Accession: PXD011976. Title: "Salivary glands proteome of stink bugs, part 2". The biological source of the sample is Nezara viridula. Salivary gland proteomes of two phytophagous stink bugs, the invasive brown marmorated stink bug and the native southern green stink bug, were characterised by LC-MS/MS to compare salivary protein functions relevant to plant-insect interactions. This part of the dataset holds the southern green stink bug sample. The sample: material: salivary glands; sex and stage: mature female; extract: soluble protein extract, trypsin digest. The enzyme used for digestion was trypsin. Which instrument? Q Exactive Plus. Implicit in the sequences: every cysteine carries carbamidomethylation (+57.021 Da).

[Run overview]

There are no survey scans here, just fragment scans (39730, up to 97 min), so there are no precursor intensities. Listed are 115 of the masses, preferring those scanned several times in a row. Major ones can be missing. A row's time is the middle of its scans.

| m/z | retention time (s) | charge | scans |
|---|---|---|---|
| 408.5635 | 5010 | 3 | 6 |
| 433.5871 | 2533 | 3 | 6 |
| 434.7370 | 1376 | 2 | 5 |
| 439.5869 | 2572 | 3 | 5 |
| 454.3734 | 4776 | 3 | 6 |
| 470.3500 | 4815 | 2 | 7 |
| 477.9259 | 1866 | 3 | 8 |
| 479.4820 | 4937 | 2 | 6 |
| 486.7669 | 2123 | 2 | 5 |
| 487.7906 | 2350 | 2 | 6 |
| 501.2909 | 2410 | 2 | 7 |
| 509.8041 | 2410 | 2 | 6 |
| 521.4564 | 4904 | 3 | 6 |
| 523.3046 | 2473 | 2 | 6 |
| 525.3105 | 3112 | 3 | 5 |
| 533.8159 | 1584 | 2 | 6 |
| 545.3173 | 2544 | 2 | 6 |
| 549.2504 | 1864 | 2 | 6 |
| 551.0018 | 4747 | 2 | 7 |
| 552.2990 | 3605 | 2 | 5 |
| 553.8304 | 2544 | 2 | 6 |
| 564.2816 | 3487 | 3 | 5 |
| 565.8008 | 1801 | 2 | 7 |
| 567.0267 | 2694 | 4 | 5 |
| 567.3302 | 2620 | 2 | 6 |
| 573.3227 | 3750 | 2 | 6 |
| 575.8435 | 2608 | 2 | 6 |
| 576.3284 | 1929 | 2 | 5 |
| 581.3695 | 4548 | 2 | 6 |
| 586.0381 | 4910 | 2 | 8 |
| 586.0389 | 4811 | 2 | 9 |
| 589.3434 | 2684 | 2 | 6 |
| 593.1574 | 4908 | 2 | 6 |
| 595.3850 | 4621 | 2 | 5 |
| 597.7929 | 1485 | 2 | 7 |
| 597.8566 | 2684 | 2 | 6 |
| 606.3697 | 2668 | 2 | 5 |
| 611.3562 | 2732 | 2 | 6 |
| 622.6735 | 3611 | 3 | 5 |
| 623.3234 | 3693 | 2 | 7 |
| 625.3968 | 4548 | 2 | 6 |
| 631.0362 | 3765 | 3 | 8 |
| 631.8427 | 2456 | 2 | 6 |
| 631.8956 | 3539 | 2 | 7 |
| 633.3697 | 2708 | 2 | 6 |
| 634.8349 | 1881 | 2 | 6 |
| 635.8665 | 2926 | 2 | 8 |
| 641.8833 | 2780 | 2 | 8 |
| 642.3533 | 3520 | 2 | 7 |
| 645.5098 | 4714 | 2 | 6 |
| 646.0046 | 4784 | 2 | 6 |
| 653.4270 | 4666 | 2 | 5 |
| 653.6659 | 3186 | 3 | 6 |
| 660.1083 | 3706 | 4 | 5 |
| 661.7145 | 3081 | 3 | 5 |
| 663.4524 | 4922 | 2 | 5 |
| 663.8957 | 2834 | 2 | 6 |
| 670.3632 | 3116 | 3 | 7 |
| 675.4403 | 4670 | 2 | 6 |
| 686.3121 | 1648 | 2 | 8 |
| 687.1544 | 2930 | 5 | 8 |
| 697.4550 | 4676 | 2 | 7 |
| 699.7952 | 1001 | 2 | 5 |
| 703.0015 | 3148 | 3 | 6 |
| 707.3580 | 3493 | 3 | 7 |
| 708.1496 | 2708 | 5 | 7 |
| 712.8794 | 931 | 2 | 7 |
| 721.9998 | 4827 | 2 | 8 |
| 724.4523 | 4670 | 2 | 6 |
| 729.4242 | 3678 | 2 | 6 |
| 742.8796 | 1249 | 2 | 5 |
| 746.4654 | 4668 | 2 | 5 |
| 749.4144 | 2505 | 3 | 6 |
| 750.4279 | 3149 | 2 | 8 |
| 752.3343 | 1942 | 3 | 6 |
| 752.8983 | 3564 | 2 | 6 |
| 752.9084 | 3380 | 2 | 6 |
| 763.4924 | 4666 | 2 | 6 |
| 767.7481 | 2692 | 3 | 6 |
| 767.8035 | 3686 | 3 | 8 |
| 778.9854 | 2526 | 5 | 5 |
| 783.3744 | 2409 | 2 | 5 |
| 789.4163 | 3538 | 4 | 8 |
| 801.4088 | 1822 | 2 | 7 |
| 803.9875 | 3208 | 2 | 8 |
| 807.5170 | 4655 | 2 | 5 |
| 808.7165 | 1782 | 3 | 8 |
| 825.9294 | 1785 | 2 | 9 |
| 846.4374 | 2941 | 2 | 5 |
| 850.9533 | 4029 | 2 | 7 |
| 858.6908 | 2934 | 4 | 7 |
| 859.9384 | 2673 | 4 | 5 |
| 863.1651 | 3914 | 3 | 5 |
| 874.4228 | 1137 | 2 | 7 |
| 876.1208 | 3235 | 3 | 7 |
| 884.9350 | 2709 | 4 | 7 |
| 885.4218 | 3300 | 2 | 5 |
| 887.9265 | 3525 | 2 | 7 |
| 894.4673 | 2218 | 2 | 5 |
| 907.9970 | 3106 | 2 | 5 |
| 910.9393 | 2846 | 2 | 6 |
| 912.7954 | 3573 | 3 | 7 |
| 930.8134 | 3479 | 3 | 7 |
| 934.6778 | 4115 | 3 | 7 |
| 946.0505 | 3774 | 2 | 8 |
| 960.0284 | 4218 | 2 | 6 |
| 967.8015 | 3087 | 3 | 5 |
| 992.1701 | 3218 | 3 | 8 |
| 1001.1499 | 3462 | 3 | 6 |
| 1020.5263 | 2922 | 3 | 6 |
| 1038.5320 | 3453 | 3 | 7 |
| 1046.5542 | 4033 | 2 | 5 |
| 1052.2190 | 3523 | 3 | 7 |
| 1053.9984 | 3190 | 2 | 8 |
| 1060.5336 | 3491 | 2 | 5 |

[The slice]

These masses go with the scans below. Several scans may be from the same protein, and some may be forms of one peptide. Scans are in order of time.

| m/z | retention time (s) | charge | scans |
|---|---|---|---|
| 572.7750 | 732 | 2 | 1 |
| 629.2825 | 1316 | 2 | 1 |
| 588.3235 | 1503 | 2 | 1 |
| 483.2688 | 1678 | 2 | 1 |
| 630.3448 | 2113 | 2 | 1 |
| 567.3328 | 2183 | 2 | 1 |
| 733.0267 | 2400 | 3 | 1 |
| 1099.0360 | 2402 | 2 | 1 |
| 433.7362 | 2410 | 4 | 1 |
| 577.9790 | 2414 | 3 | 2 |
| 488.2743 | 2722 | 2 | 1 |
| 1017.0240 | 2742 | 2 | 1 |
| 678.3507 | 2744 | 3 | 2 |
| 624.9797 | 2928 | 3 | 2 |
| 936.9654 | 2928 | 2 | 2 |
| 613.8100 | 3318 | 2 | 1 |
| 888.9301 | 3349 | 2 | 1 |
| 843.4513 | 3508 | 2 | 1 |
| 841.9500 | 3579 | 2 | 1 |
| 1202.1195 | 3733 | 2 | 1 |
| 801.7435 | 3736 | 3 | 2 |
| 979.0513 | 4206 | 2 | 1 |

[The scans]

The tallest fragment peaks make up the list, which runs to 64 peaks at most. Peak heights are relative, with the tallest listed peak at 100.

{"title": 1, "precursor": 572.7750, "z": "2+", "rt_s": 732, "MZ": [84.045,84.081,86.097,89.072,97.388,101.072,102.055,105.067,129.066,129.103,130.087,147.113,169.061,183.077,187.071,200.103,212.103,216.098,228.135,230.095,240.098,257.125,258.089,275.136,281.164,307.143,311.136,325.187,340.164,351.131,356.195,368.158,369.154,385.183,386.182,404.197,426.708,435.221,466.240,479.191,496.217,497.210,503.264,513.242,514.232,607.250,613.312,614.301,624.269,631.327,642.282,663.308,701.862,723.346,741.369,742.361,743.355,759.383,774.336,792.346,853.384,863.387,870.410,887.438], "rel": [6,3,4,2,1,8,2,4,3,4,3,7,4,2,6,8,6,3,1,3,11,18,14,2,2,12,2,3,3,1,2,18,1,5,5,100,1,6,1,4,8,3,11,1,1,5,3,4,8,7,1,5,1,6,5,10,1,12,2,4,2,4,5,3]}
Peak identities:
ion	m/z
y1 +K	147.113
y2 +C	307.143
y3 +P	404.197
y4 +V	503.264
y5 +Q	631.327
y6 +Q	759.383
y7 +Q	887.438
b2 +EG	187.071
b5 +AQQ	514.232
b6 +Q	642.282
y1-H2O	129.103
y1-NH3	130.087
y5-NH3	614.301
y6-NH3	742.361
y7-NH3	870.410
b2-H2O	169.061
b3-H2O	240.098
b4-H2O	368.158
b5-H2O	496.217
b6-H2O	624.269
b7-H2O	723.346
a1	102.055
int. GA	129.066
int. AQ	200.103
int. QV	228.135
int. PC-CO	230.095
int. QQ	257.125
int. PC	258.089
int. QVP	325.187
int. QQV	356.195
int. QQQ	385.183
imm(E-H2O)	84.045
imm(K-NH3)	84.081
imm(Q)	101.072
Top hit: EGAQQQVPCK (0.99)

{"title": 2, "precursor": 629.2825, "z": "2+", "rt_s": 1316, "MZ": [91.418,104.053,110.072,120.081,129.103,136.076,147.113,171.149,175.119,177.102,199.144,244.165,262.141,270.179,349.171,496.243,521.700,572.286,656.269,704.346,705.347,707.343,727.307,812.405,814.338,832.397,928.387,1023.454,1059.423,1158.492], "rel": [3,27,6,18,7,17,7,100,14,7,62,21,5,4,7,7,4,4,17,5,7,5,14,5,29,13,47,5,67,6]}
Peak identities:
ion	m/z
y1 +K	147.113
y2 +D	262.141
y3 +S	349.171
y4 +F	496.243
y5 +C	656.269
y6 +A	727.307
y7 +S	814.338
y8 +N	928.387
y9 +M	1059.423
y10 +V	1158.492
b2 +VV	199.144
y1-H2O	129.103
y9-NH3++	521.700
a2	171.149
imm(M)	104.053
imm(F)	120.081
Top hit: VVMNSACFSDK (0.99)

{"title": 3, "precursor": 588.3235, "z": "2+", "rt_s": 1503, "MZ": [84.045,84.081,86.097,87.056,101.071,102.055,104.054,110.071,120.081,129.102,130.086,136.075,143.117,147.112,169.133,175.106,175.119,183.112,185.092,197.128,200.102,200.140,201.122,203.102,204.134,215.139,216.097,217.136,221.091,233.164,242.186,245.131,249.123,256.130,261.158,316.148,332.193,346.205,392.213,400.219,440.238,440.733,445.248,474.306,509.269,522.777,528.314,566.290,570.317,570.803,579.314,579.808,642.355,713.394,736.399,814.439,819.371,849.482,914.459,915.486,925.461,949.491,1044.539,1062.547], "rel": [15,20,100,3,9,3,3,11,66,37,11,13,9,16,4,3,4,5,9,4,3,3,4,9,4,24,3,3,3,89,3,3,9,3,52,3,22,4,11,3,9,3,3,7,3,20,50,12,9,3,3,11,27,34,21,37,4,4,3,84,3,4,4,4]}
Peak identities:
ion	m/z
y1 +K	147.112
y2 +G	204.134
y4 +AG	332.193
y6 +PV	528.314
y7 +N	642.355
y8 +A	713.394
y9 +T	814.439
y11 +FT	1062.547
b2 +LF	261.158
b9	915.486
y1-H2O	129.102
y1-NH3	130.086
y11-H2O	1044.539
y11-H2O++	522.777
b4-H2O	445.248
a2	233.164
p-H2O++	579.314
p-NH3++	579.808
int. PV-CO	169.133
int. TT-CO	175.106
int. TT-H2O	185.092
int. PV	197.128
int. TT	203.102
int. FT	249.123
imm(K-NH3)	84.081
imm(L/I)	86.097
imm(N)	87.056
imm(F)	120.081
Top hit: LFTTANPVAGGK (0.99)

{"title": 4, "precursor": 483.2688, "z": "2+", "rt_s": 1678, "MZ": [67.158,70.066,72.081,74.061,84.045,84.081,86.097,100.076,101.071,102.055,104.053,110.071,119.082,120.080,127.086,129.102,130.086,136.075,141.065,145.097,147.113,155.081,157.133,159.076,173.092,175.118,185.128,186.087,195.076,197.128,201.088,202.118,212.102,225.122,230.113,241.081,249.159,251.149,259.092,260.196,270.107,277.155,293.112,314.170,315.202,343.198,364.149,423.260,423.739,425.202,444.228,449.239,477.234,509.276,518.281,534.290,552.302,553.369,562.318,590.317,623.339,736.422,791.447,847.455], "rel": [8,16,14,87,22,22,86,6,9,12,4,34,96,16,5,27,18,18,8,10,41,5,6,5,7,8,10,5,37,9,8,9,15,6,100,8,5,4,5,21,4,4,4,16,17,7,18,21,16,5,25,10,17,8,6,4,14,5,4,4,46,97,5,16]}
Peak identities:
ion	m/z
y1 +K	147.113
y2 +L	260.196
y3 +Y	423.260
y4 +E	552.302
y5 +A	623.339
y6 +L	736.422
b2 +TQ	230.113
b3 +L	343.198
y1-H2O	129.102
y1-NH3	130.086
y4-H2O	534.290
y7-NH3	847.455
y7-H2O++	423.739
b2-H2O	212.102
a1	74.061
a2	202.118
a3	315.202
int. LA-CO	157.133
int. AE-CO	173.092
int. LA	185.128
int. AE	201.088
int. YL-CO	249.159
int. YL	277.155
int. EY	293.112
int. LAE	314.170
int. AEY	364.149
int. LAEY	477.234
imm(E-H2O)	84.045
imm(K-NH3)	84.081
imm(L/I)	86.097
imm(Q)	101.071
imm(E)	102.055
imm(Y)	136.075
Top hit: TQLAEYLK (0.99)

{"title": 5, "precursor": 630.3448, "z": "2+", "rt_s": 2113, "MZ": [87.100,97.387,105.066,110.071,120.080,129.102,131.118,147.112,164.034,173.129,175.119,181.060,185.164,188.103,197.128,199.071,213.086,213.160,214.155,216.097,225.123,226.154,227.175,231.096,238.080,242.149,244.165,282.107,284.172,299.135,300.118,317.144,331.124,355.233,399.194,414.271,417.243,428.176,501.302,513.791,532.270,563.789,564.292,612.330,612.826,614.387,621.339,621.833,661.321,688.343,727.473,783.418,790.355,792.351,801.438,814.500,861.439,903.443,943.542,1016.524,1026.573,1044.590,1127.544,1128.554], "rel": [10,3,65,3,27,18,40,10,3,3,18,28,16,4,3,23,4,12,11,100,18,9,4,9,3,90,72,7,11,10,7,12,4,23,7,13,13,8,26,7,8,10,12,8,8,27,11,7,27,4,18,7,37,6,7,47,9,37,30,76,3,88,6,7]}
Peak identities:
ion	m/z
y1 +K	147.112
y2 +P	244.165
y4 +GL	414.271
y5 +S	501.302
y6 +L	614.387
y7 +L	727.473
y8 +S	814.500
y9 +E	943.542
y10 +T	1044.590
b2 +SQ	216.097
b3 +T	317.144
b9	903.443
b10 +L	1016.524
y1-H2O	129.102
y2-H2O	226.154
y7-H2O++	355.233
y10-H2O	1026.573
y10-H2O++	513.791
b2-NH3	199.071
b3-H2O	299.135
b3-NH3	300.118
b4-H2O	428.176
a2	188.103
p-H2O++	621.339
p-NH3++	621.833
int. TE-H2O	213.086
int. LL	227.175
int. TE	231.096
Top hit: SQTESLLSGLPK (0.99)

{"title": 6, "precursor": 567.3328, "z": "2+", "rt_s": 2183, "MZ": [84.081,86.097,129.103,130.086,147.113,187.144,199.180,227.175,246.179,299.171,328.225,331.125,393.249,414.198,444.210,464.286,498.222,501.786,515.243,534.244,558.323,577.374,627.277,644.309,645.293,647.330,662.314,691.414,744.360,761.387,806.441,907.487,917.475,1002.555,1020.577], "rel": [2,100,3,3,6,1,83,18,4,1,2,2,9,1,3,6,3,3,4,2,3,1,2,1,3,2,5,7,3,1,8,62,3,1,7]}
Peak identities:
ion	m/z
y1 +K	147.113
y2 +V	246.179
y3 +F	393.249
y4 +A	464.286
y5 +L	577.374
y6 +N	691.414
y7 +D	806.441
y8 +T	907.487
y9 +I	1020.577
b2 +II	227.175
b3 +T	328.225
y1-H2O	129.103
y1-NH3	130.086
y9-H2O	1002.555
y9-H2O++	501.786
a2	199.180
p-H2O++	558.323
int. NLA	299.171
int. TDN	331.125
int. DNLA	414.198
int. ITDN	444.210
imm(K-NH3)	84.081
imm(L/I)	86.097
Top hit: IITDNLAFVK (0.99)

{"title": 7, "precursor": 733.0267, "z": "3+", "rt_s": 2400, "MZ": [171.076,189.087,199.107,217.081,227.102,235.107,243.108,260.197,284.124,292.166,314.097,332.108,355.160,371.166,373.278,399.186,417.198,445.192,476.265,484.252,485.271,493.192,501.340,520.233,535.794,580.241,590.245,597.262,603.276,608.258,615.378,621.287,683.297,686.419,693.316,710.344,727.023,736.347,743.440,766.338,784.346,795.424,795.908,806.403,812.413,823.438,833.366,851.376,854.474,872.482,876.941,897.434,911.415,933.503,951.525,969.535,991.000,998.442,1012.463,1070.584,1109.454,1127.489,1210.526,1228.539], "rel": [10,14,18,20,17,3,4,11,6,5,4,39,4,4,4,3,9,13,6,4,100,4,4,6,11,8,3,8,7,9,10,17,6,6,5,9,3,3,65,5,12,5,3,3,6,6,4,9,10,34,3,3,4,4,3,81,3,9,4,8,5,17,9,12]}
Peak identities:
ion	m/z
y2 +LK	260.197
y3 +I	373.278
y4 +Q	501.340
y5 +N	615.378
y6 +A	686.419
y7 +G	743.440
y8 +E	872.482
y9 +P	969.535
y9++	485.271
y10 +T	1070.584
y10++	535.794
y15++	876.941
y17++ +DL	991.000
b2 +TD	217.081
b3 +D	332.108
b4 +L	445.192
b5 +Y	608.258
b6 +K	736.347
b7 +D	851.376
b8 +F	998.442
b9 +E	1127.489
b10 +T	1228.539
y8-H2O	854.474
y9-H2O	951.525
y9-H2O++	476.265
b3-H2O	314.097
b5-H2O	590.245
b7-H2O	833.366
b10-H2O	1210.526
a2	189.087
a4	417.198
p-H2O+++	727.023
int. TP	199.107
int. PE	227.102
int. NQ	243.108
int. PEG	284.124
int. YK	292.166
int. PEGA	355.160
int. GANQ	371.166
int. DFET	493.192
int. PEGANQ	597.262
Top hit: TDDLYKDFETPEGANQILK (0.99)

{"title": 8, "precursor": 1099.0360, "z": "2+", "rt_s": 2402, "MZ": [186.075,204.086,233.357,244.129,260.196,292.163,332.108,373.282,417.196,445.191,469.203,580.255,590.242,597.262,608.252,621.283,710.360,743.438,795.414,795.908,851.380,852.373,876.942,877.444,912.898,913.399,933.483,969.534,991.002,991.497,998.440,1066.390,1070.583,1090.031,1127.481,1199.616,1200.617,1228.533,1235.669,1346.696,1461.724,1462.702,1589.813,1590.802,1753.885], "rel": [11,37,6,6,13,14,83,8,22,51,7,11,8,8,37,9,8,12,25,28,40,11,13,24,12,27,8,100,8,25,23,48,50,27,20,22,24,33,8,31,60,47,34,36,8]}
The same neutral mass as scan 7, in a different charge state and at about the same time. The peaks in common include that scan's b10, y2, y3, y7, y9, y10, y15++ and y17++.
Peak identities:
ion	m/z
y2 +LK	260.196
y3 +I	373.282
y7	743.438
y9 +PE	969.534
y10 +T	1070.583
y11 +E	1199.616
y12 +F	1346.696
y13 +D	1461.724
y14 +K	1589.813
y14++	795.414
y15++ +Y	876.942
y16++ +L	933.483
y17++ +D	991.002
b3 +TDD	332.108
b4 +L	445.191
b5 +Y	608.252
b7 +KD	851.380
b8 +F	998.440
b9 +E	1127.481
b10 +T	1228.533
b16++	912.898
b5-H2O	590.242
a4	417.196
p-H2O++	1090.031
int. KD	244.129
int. YK	292.163
int. PEGAN	469.203
int. PEGANQ	597.262
y14++ iso1	795.908
y15++ iso1	877.444
y11 iso1	1200.617
Top hit: TDDLYKDFETPEGANQILK (0.99)

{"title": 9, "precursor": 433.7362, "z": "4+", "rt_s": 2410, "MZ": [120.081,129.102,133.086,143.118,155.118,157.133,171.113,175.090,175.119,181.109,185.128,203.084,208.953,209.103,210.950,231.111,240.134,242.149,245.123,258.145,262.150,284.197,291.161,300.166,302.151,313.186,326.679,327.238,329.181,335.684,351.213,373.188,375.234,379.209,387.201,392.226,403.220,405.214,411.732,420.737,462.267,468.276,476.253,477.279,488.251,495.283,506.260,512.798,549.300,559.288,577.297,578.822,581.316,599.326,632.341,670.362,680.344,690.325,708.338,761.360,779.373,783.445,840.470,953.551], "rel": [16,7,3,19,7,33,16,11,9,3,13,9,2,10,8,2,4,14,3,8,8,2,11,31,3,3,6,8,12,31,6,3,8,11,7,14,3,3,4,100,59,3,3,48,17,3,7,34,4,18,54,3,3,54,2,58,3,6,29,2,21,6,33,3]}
Peak identities:
ion	m/z
y1 +R	175.119
y2 +S	262.150
y3 +L	375.234
y4 +S	462.267
y5 +H	599.326
y5++	300.166
y6 +A	670.362
y6++	335.684
y7 +L	783.445
y7++	392.226
y8 +G	840.470
y8++	420.737
y9 +L	953.551
y9++	477.279
y10++ +A	512.798
b2 +KE	258.145
b3 +F	405.214
b4 +T	506.260
b5 +A	577.297
b6 +M	708.338
b7 +A	779.373
y2-NH3	245.123
y5-H2O	581.316
y5-H2O++	291.161
y6-H2O++	326.679
y8-H2O++	411.732
y9-H2O++	468.276
b2-H2O	240.134
b3-H2O	387.201
b4-H2O	488.251
b5-H2O	559.288
b6-H2O	690.325
b7-H2O	761.360
a5	549.300
a6	680.344
int. LG-CO	143.118
int. AL-CO	157.133
int. LG	171.113
int. AM-CO	175.090
int. AH-CO	181.109
int. AL	185.128
int. AM	203.084
int. AH	209.103
int. ALG	242.149
int. LGL	284.197
int. MALG	373.188
int. GLAH	379.209
imm(F)	120.081
Top hit: KEFTAMALGLAHSLSR (0.99)

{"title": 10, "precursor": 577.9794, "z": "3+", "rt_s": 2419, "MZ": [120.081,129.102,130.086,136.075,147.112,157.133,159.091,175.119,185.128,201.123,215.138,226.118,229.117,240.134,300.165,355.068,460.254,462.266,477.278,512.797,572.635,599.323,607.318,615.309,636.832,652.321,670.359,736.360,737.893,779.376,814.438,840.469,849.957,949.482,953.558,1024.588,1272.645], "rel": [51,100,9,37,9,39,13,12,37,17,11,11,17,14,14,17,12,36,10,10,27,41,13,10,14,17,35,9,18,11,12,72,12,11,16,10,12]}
Same neutral mass as scan 9, at another charge and at about the same time. Recurring here: that scan's y4, y5, y5++, y6, y8, y9, y9++ and y10++.
Peak identities:
ion	m/z
y1 +R	175.119
y4 +SLS	462.266
y5 +H	599.323
y5++	300.165
y6 +A	670.359
y8 +GL	840.469
y9 +L	953.558
y9++	477.278
y10 +A	1024.588
y10++	512.797
y14++	737.893
b7	779.376
b9 +LG	949.482
b2-H2O	240.134
int. AL-CO	157.133
int. AL	185.128
int. SL	201.123
imm(F)	120.081
Top hit: KEFTAMALGLAHSLSR (0.99)

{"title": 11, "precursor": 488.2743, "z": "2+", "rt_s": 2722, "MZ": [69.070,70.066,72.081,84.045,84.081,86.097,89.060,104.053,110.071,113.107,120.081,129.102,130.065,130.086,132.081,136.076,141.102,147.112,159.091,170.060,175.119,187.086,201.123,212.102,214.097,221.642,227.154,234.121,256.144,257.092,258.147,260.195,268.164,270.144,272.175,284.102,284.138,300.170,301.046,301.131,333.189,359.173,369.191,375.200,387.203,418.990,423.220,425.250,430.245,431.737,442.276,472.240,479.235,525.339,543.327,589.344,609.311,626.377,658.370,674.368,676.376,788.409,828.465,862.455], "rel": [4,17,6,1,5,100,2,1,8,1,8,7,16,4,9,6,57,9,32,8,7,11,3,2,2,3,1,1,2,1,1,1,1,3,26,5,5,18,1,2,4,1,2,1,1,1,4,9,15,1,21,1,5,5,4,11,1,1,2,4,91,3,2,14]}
Peak identities:
ion	m/z
y1 +R	175.119
y4 +PGL	442.276
y4++	221.642
y5 +F	589.344
y6 +S	676.376
y7 +W	862.455
b2 +IW	300.170
b3 +S	387.203
y4-NH3	425.250
y6-H2O	658.370
y7-NH3++	423.220
b3-H2O	369.191
a2	272.175
int. PGL	268.164
imm(P)	70.066
imm(L/I)	86.097
imm(F)	120.081
imm(W)	159.091
Top hit: IWSFPGLR (0.99)
Likely co-fragmented peptide: WNMLPWK/2 at m/z 487.75, with y1 147.112, b2 301.131, y2 333.189, y3 430.245, y4 543.327, y5 674.368, y6 788.409

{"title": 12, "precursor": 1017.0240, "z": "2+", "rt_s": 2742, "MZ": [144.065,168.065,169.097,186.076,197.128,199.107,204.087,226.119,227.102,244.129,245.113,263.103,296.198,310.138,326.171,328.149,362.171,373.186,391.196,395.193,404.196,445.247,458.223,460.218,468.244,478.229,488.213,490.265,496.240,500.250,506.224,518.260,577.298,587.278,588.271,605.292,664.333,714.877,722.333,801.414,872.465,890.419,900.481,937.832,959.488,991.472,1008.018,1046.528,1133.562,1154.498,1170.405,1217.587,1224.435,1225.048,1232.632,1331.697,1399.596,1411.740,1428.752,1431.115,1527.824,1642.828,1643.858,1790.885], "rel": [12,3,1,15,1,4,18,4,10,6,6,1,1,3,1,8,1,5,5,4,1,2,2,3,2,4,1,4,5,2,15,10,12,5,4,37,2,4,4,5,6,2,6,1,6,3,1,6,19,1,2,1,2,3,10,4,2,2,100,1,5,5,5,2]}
Peak identities:
ion	m/z
y7	872.465
y8 +S	959.488
y9 +S	1046.528
y10 +S	1133.562
y11 +V	1232.632
y12 +V	1331.697
y13 +P	1428.752
y13++	714.877
y14 +V	1527.824
b2 +DK	244.129
b3 +F	391.196
b4 +D	506.224
b5 +V	605.292
b7 +PV	801.414
b8 +V	900.481
b2-H2O	226.119
b2-NH3	227.102
b3-H2O	373.186
b4-H2O	488.213
b5-H2O	587.278
b5-NH3	588.271
a4	478.229
a5	577.298
p-H2O++	1008.018
int. VP	197.128
int. FD	263.103
int. VPV	296.198
int. FDV	362.171
int. KFDV	490.265
Top hit: DKFDVPVVSSSPVQELMR (0.99)

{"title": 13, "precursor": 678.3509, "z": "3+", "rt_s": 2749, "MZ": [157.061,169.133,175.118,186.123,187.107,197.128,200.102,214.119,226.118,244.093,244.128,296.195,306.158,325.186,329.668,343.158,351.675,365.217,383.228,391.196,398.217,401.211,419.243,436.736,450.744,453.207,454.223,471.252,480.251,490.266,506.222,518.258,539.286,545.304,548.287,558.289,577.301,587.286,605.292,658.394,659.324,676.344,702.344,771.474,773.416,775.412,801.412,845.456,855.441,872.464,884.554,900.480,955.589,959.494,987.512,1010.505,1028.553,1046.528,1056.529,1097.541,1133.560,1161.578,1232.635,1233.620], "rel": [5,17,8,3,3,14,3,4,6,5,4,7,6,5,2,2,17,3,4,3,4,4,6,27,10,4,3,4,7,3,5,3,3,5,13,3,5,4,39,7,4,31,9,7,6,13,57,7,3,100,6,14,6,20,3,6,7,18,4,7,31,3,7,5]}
The same neutral mass as scan 12, in a different charge state and at about the same time. The peaks in common include scan 12's b5, b7, b8, y7, y8, y9, y10 and y11.
Peak identities:
ion	m/z
y1 +R	175.118
y2 +M	306.158
y3 +L	419.243
y4 +E	548.287
y5 +Q	676.344
y6 +V	775.412
y7 +P	872.464
y7++	436.736
y8 +S	959.494
y8++	480.251
y9 +S	1046.528
y10 +S	1133.560
y11 +V	1232.635
b2 +DK	244.128
b3 +F	391.196
b4 +D	506.222
b5 +V	605.292
b6 +P	702.344
b6++	351.675
b7 +V	801.412
b7++	401.211
b8 +V	900.480
b8++	450.744
b9 +S	987.512
b11 +SS	1161.578
y5-H2O++	329.668
y7-NH3	855.441
b2-H2O	226.118
b5-H2O	587.286
b10-H2O	1056.529
a7	773.416
int. VP-CO	169.133
int. VS	187.107
int. VP	197.128
int. VPV	296.195
int. PVQ	325.186
int. PVVS	383.228
int. KFDV	490.266
Top hit: DKFDVPVVSSSPVQELMR (0.99)

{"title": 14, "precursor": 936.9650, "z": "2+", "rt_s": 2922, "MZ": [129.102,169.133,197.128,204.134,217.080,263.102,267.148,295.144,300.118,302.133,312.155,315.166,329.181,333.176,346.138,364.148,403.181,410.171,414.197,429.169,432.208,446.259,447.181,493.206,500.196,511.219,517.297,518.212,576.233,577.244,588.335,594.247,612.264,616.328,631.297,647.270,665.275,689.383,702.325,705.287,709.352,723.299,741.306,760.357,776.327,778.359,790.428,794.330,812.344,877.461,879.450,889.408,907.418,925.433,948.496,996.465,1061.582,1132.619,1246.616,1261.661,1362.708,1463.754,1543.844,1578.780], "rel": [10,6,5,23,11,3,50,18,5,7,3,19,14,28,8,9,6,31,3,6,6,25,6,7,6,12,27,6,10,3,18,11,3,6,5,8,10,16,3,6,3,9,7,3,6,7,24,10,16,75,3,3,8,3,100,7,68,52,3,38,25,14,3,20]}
Peak identities:
ion	m/z
y2 +GK	204.134
y3 +E	333.176
y4 +I	446.259
y5 +A	517.297
y6 +A	588.335
y7 +T	689.383
y8 +T	790.428
y9 +S	877.461
y10 +A	948.496
y11 +L	1061.582
y12 +A	1132.619
y13 +E	1261.661
y14 +T	1362.708
y15 +T	1463.754
y16 +D	1578.780
b2 +FF	295.144
b3 +D	410.171
b4 +T	511.219
b5 +T	612.264
b6 +E	741.306
b7 +A	812.344
b8 +L	925.433
b9 +A	996.465
y1-H2O	129.102
y3-H2O	315.166
b4-H2O	493.206
b6-H2O	723.299
b7-H2O	794.330
b8-H2O	907.418
a2	267.148
int. DT	217.080
int. FD	263.102
int. TEA	302.133
int. FDT-H2O	346.138
int. FDT	364.148
int. TTEA	403.181
Top hit: FFDTTEALASTTAAIEGK (0.99)

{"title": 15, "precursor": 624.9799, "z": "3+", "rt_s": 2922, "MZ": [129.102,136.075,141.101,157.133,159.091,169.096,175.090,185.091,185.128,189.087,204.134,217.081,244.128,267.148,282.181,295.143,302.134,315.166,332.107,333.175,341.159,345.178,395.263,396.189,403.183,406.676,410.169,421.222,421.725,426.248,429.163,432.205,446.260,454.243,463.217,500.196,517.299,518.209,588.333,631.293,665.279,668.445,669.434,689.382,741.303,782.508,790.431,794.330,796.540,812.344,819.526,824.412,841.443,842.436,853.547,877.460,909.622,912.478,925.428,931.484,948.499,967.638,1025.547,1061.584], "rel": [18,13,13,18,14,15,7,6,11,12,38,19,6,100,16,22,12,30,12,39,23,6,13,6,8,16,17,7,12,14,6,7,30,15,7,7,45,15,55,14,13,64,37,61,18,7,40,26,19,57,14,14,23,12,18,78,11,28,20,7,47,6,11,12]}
Same neutral mass as scan 14, at another charge and at about the same time. The peaks in common include that scan's y4, y5, y6, y7, y8, y9, y10 and y11.
Peak identities:
ion	m/z
y2 +GK	204.134
y3 +E	333.175
y4 +I	446.260
y5 +A	517.299
y6 +A	588.333
y7 +T	689.382
y8 +T	790.431
y9 +S	877.460
y10 +A	948.499
y11 +L	1061.584
b2 +FF	295.143
b3 +D	410.169
b6 +TTE	741.303
b7 +A	812.344
b8 +L	925.428
y1-H2O	129.102
y3-H2O	315.166
b7-H2O	794.330
a2	267.148
int. AL-CO	157.133
int. AL	185.128
int. ST	189.087
int. DT	217.081
int. TAA	244.128
int. TEA	302.134
int. TTAA	345.178
int. TTEA	403.183
Top hit: FFDTTEALASTTAAIEGK (0.99)

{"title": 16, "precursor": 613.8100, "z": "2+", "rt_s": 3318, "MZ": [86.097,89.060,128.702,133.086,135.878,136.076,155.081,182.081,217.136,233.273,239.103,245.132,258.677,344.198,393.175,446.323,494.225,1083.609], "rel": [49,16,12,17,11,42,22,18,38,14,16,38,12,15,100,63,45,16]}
Peak identities:
ion	m/z
y1 +Y	182.081
y2 +G	239.103
y4 +PG	393.175
y5 +T	494.225
b2 +ML	245.132
b3 +V	344.198
a2	217.136
int. PG	155.081
imm(L/I)	86.097
imm(Y)	136.076
Top hit: MLVLFETPGGY (0.99)

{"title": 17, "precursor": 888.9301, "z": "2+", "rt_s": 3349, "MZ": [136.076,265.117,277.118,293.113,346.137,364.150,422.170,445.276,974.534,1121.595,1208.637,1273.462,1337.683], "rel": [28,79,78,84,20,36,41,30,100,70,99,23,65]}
Peak identities:
ion	m/z
y4	445.276
y9	974.534
y10 +F	1121.595
y11 +S	1208.637
y12 +E	1337.683
b2 +EY	293.113
b3-H2O	422.170
a2	265.117
int. FE	277.118
int. FES-H2O	346.137
int. FES	364.150
imm(Y)	136.076
Top hit: EYFESFGEVLMAQVK (0.90)

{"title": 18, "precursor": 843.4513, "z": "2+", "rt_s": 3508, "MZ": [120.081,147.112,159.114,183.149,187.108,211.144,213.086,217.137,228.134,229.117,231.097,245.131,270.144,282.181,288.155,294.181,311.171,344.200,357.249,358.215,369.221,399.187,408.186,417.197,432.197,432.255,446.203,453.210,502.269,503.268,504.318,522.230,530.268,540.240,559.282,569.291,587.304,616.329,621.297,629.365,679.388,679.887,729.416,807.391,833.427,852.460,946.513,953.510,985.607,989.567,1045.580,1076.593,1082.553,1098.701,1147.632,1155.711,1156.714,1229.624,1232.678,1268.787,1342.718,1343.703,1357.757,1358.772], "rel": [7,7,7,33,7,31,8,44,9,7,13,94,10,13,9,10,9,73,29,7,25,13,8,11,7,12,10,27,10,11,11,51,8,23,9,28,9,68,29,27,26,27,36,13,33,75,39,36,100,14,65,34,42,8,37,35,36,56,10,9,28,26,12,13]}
Relative to scan 16, this peptide measures about 459.28 Da heavier. The peaks in common include that scan's b2 and b3. Moved by the same mass: that scan's y4 to 852.460 (y8 here), y5 to 953.510 (y9 here).
Peak identities:
ion	m/z
y1 +K	147.112
y2 +F	294.181
y8	852.460
y9 +T	953.510
y10 +E	1082.553
y11 +F	1229.624
y12 +L	1342.718
b2 +ML	245.131
b3 +V	344.200
a2	217.137
int. PGGYA	446.203
imm(F)	120.081
Top hit: MLVLFETPGGYAIFK (0.99)
Likely co-fragmented peptide: LDVPLASFIIPVEGSK/2 at m/z 842.98, with b2 229.117, y6 616.329, y7 729.416, y9 989.567, y10 1076.593, y11 1147.632

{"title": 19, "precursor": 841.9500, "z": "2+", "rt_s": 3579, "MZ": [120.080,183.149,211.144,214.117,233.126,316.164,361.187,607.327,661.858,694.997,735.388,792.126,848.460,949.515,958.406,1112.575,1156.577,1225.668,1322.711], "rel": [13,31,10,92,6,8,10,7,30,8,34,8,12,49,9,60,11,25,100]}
Peak identities:
ion	m/z
y5	607.327
y6 +Q	735.388
y7 +L	848.460
y8 +T	949.515
y9 +Y	1112.575
y10 +L	1225.668
y11 +P	1322.711
y11++	661.858
b2 +VN	214.117
b3 +F	361.187
int. PL-CO	183.149
int. PL	211.144
imm(F)	120.080
Top hit: VNFPLYTLQMLTSR (0.99)

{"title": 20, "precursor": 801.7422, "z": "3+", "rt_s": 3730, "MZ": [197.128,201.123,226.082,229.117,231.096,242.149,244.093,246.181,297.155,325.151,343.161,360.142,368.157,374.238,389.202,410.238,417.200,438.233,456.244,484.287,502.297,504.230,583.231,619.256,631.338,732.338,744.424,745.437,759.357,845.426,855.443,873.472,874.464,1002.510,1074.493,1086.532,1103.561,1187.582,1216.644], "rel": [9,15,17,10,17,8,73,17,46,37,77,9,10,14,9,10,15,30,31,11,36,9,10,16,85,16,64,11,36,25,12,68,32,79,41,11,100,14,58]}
Peak identities:
ion	m/z
y2 +VK	246.181
y3 +Q	374.238
y4 +Q	502.297
y5 +E	631.338
y6 +I	744.424
y7 +E	873.472
y8 +E	1002.510
y9 +T	1103.561
y10 +L	1216.644
b2 +EN	244.093
b3 +V	343.161
b4 +I	456.244
b7 +STD	759.357
b10 +LSD	1074.493
b11 +I	1187.582
y4-H2O	484.287
y9-NH3	1086.532
b2-H2O	226.082
b3-H2O	325.151
b4-H2O	438.233
int. IS	201.123
int. DL	229.117
int. TE	231.096
int. TEE	360.142
int. ISTD	417.200
Top hit: ENVISTDLSDILTEEIEQQVK (0.99)

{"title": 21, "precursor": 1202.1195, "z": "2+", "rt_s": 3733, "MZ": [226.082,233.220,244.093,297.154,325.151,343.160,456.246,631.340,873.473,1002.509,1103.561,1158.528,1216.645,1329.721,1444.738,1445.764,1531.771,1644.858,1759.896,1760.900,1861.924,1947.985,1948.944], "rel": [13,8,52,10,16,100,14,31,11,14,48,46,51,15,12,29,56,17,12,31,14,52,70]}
The same neutral mass as scan 20, in a different charge state and at about the same time. Recurring here: that scan's b2, b3, b4, y5, y7, y8, y9 and y10.
Peak identities:
ion	m/z
y5	631.340
y7 +EI	873.473
y8 +E	1002.509
y9 +T	1103.561
y10 +L	1216.645
y11 +I	1329.721
y12 +D	1444.738
y13 +S	1531.771
y14 +L	1644.858
y15 +D	1759.896
y17 +ST	1947.985
b2 +EN	244.093
b3 +V	343.160
b4 +I	456.246
b2-H2O	226.082
b3-H2O	325.151
Top hit: ENVISTDLSDILTEEIEQQVK (0.90)

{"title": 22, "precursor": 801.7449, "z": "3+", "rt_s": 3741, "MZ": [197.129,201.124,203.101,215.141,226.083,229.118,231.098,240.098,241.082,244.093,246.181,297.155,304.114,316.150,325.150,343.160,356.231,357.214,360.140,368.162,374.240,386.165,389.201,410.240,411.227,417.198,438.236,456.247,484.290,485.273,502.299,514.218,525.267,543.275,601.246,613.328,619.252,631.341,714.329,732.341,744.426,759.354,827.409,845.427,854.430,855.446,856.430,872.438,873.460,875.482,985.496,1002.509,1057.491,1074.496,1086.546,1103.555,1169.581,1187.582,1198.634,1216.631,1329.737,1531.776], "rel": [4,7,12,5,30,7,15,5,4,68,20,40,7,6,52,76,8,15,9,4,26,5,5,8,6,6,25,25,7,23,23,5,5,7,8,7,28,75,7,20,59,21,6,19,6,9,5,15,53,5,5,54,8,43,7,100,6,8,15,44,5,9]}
The same precursor as scan 20 and at about the same time. Shared peaks include scan 20's y3, y4, y5, y6, y7, y8, y9 and y10.
Peak identities:
ion	m/z
y2 +VK	246.181
y3 +Q	374.240
y4 +Q	502.299
y5 +E	631.341
y6 +I	744.426
y7 +E	873.460
y8 +E	1002.509
y9 +T	1103.555
y10 +L	1216.631
y11 +I	1329.737
y13 +SD	1531.776
b2 +EN	244.093
b3 +V	343.160
b4 +I	456.247
b5 +S	543.275
b7 +TD	759.354
b8 +L	872.438
b10 +SD	1074.496
b11 +I	1187.582
y3-H2O	356.231
y3-NH3	357.214
y4-H2O	484.290
y4-NH3	485.273
y5-H2O	613.328
y7-H2O	855.446
y7-NH3	856.430
y8-NH3	985.496
y9-NH3	1086.546
y10-H2O	1198.634
b2-H2O	226.083
b3-H2O	325.150
b4-H2O	438.236
b5-H2O	525.267
b8-H2O	854.430
b11-H2O	1169.581
int. IS	201.124
int. TE-CO	203.101
int. DL	229.118
int. TE	231.098
int. STD	304.114
int. DLS	316.150
int. TEE	360.140
int. EQQ	386.165
int. ISTD	417.198
Top hit: ENVISTDLSDILTEEIEQQVK (0.99)

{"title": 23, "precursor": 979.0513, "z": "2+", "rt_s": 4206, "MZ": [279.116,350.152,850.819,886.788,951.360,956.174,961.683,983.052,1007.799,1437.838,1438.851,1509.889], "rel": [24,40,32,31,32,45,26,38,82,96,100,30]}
Peak identities:
ion	m/z
y14	1437.838
b2 +MF	279.116
b3 +A	350.152
y14 iso1	1438.851
Top hit: MFAVAPNLSVLLGEVIGAR (0.60)

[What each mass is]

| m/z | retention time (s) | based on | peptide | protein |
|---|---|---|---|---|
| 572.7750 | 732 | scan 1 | EGAQQQVPCK | TAR DNA-binding protein 43 (A0A9P0HES0) |
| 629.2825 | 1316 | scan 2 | VVMNSACFSDK | Prolactin regulatory element-binding protein (A0A9P0DZG8) |
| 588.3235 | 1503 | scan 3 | LFTTANPVAGGK | Prolactin regulatory element-binding protein (A0A9P0DZG8) |
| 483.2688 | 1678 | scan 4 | TQLAEYLK | Nop domain-containing protein (A0A9P0GYT1) |
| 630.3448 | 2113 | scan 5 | SQTESLLSGLPK | Nop domain-containing protein (A0A9P0GYT1) |
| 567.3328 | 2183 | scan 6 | IITDNLAFVK | Nop domain-containing protein (A0A9P0GYT1) |
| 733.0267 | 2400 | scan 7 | TDDLYKDFETPEGANQILK | Nop domain-containing protein (A0A9P0GYT1) |
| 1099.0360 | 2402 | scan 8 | TDDLYKDFETPEGANQILK | Nop domain-containing protein (A0A9P0GYT1) |
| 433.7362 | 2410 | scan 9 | KEFTAMALGLAHSLSR | Nop domain-containing protein (A0A9P0GYT1) |
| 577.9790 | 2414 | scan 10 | KEFTAMALGLAHSLSR | Nop domain-containing protein (A0A9P0GYT1) |
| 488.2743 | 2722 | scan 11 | IWSFPGLR | Prolactin regulatory element-binding protein (A0A9P0DZG8) |
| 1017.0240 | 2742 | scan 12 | DKFDVPVVSSSPVQELMR | Nop domain-containing protein (A0A9P0GYT1) |
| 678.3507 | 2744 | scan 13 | DKFDVPVVSSSPVQELMR | Nop domain-containing protein (A0A9P0GYT1) |
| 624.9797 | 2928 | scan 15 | FFDTTEALASTTAAIEGK | Nop domain-containing protein (A0A9P0GYT1) |
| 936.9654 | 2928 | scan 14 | FFDTTEALASTTAAIEGK | Nop domain-containing protein (A0A9P0GYT1) |
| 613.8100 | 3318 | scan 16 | MLVLFETPGGY | Nop domain-containing protein (A0A9P0GYT1) |
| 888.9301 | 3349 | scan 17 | EYFESFGEVLMAQVK | TAR DNA-binding protein 43 (A0A9P0HES0) |
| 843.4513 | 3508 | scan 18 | MLVLFETPGGYAIFK | Nop domain-containing protein (A0A9P0GYT1) |
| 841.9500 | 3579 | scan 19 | VNFPLYTLQMLTSR | Prolactin regulatory element-binding protein (A0A9P0DZG8) |
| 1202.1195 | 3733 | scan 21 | ENVISTDLSDILTEEIEQQVK | Nop domain-containing protein (A0A9P0GYT1) |
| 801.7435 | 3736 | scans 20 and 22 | ENVISTDLSDILTEEIEQQVK | Nop domain-containing protein (A0A9P0GYT1) |
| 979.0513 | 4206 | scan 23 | MFAVAPNLSVLLGEVIGAR (uncertain) | Nop domain-containing protein (A0A9P0GYT1), if the peptide is right |

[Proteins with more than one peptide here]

- Scans 1 and 17: 2 peptides of TAR DNA-binding protein 43 (NEZAVI_LOCUS9716, A0A9P0HES0). These scans cover residues 124-138 and 184-193 of its 474 residues.
- Scans 2, 3, 11 and 19: 4 peptides of Prolactin regulatory element-binding protein (NEZAVI_LOCUS455, A0A9P0DZG8). These scans cover residues 14-27, 72-82, 190-197 and 271-282 of its 414 residues.
- Scans 4, 5, 6, 7, 8, 9, 10, 12, 13, 14, 15, 16, 18, 20, 21 and 22: 10 peptides of Nop domain-containing protein (NEZAVI_LOCUS2261, A0A9P0GYT1). These scans cover residues 1-15, 25-43, 50-67, 100-117, 121-148, 197-206, 215-235 and 269-276 of its 540 residues. Scan 23 may belong here too.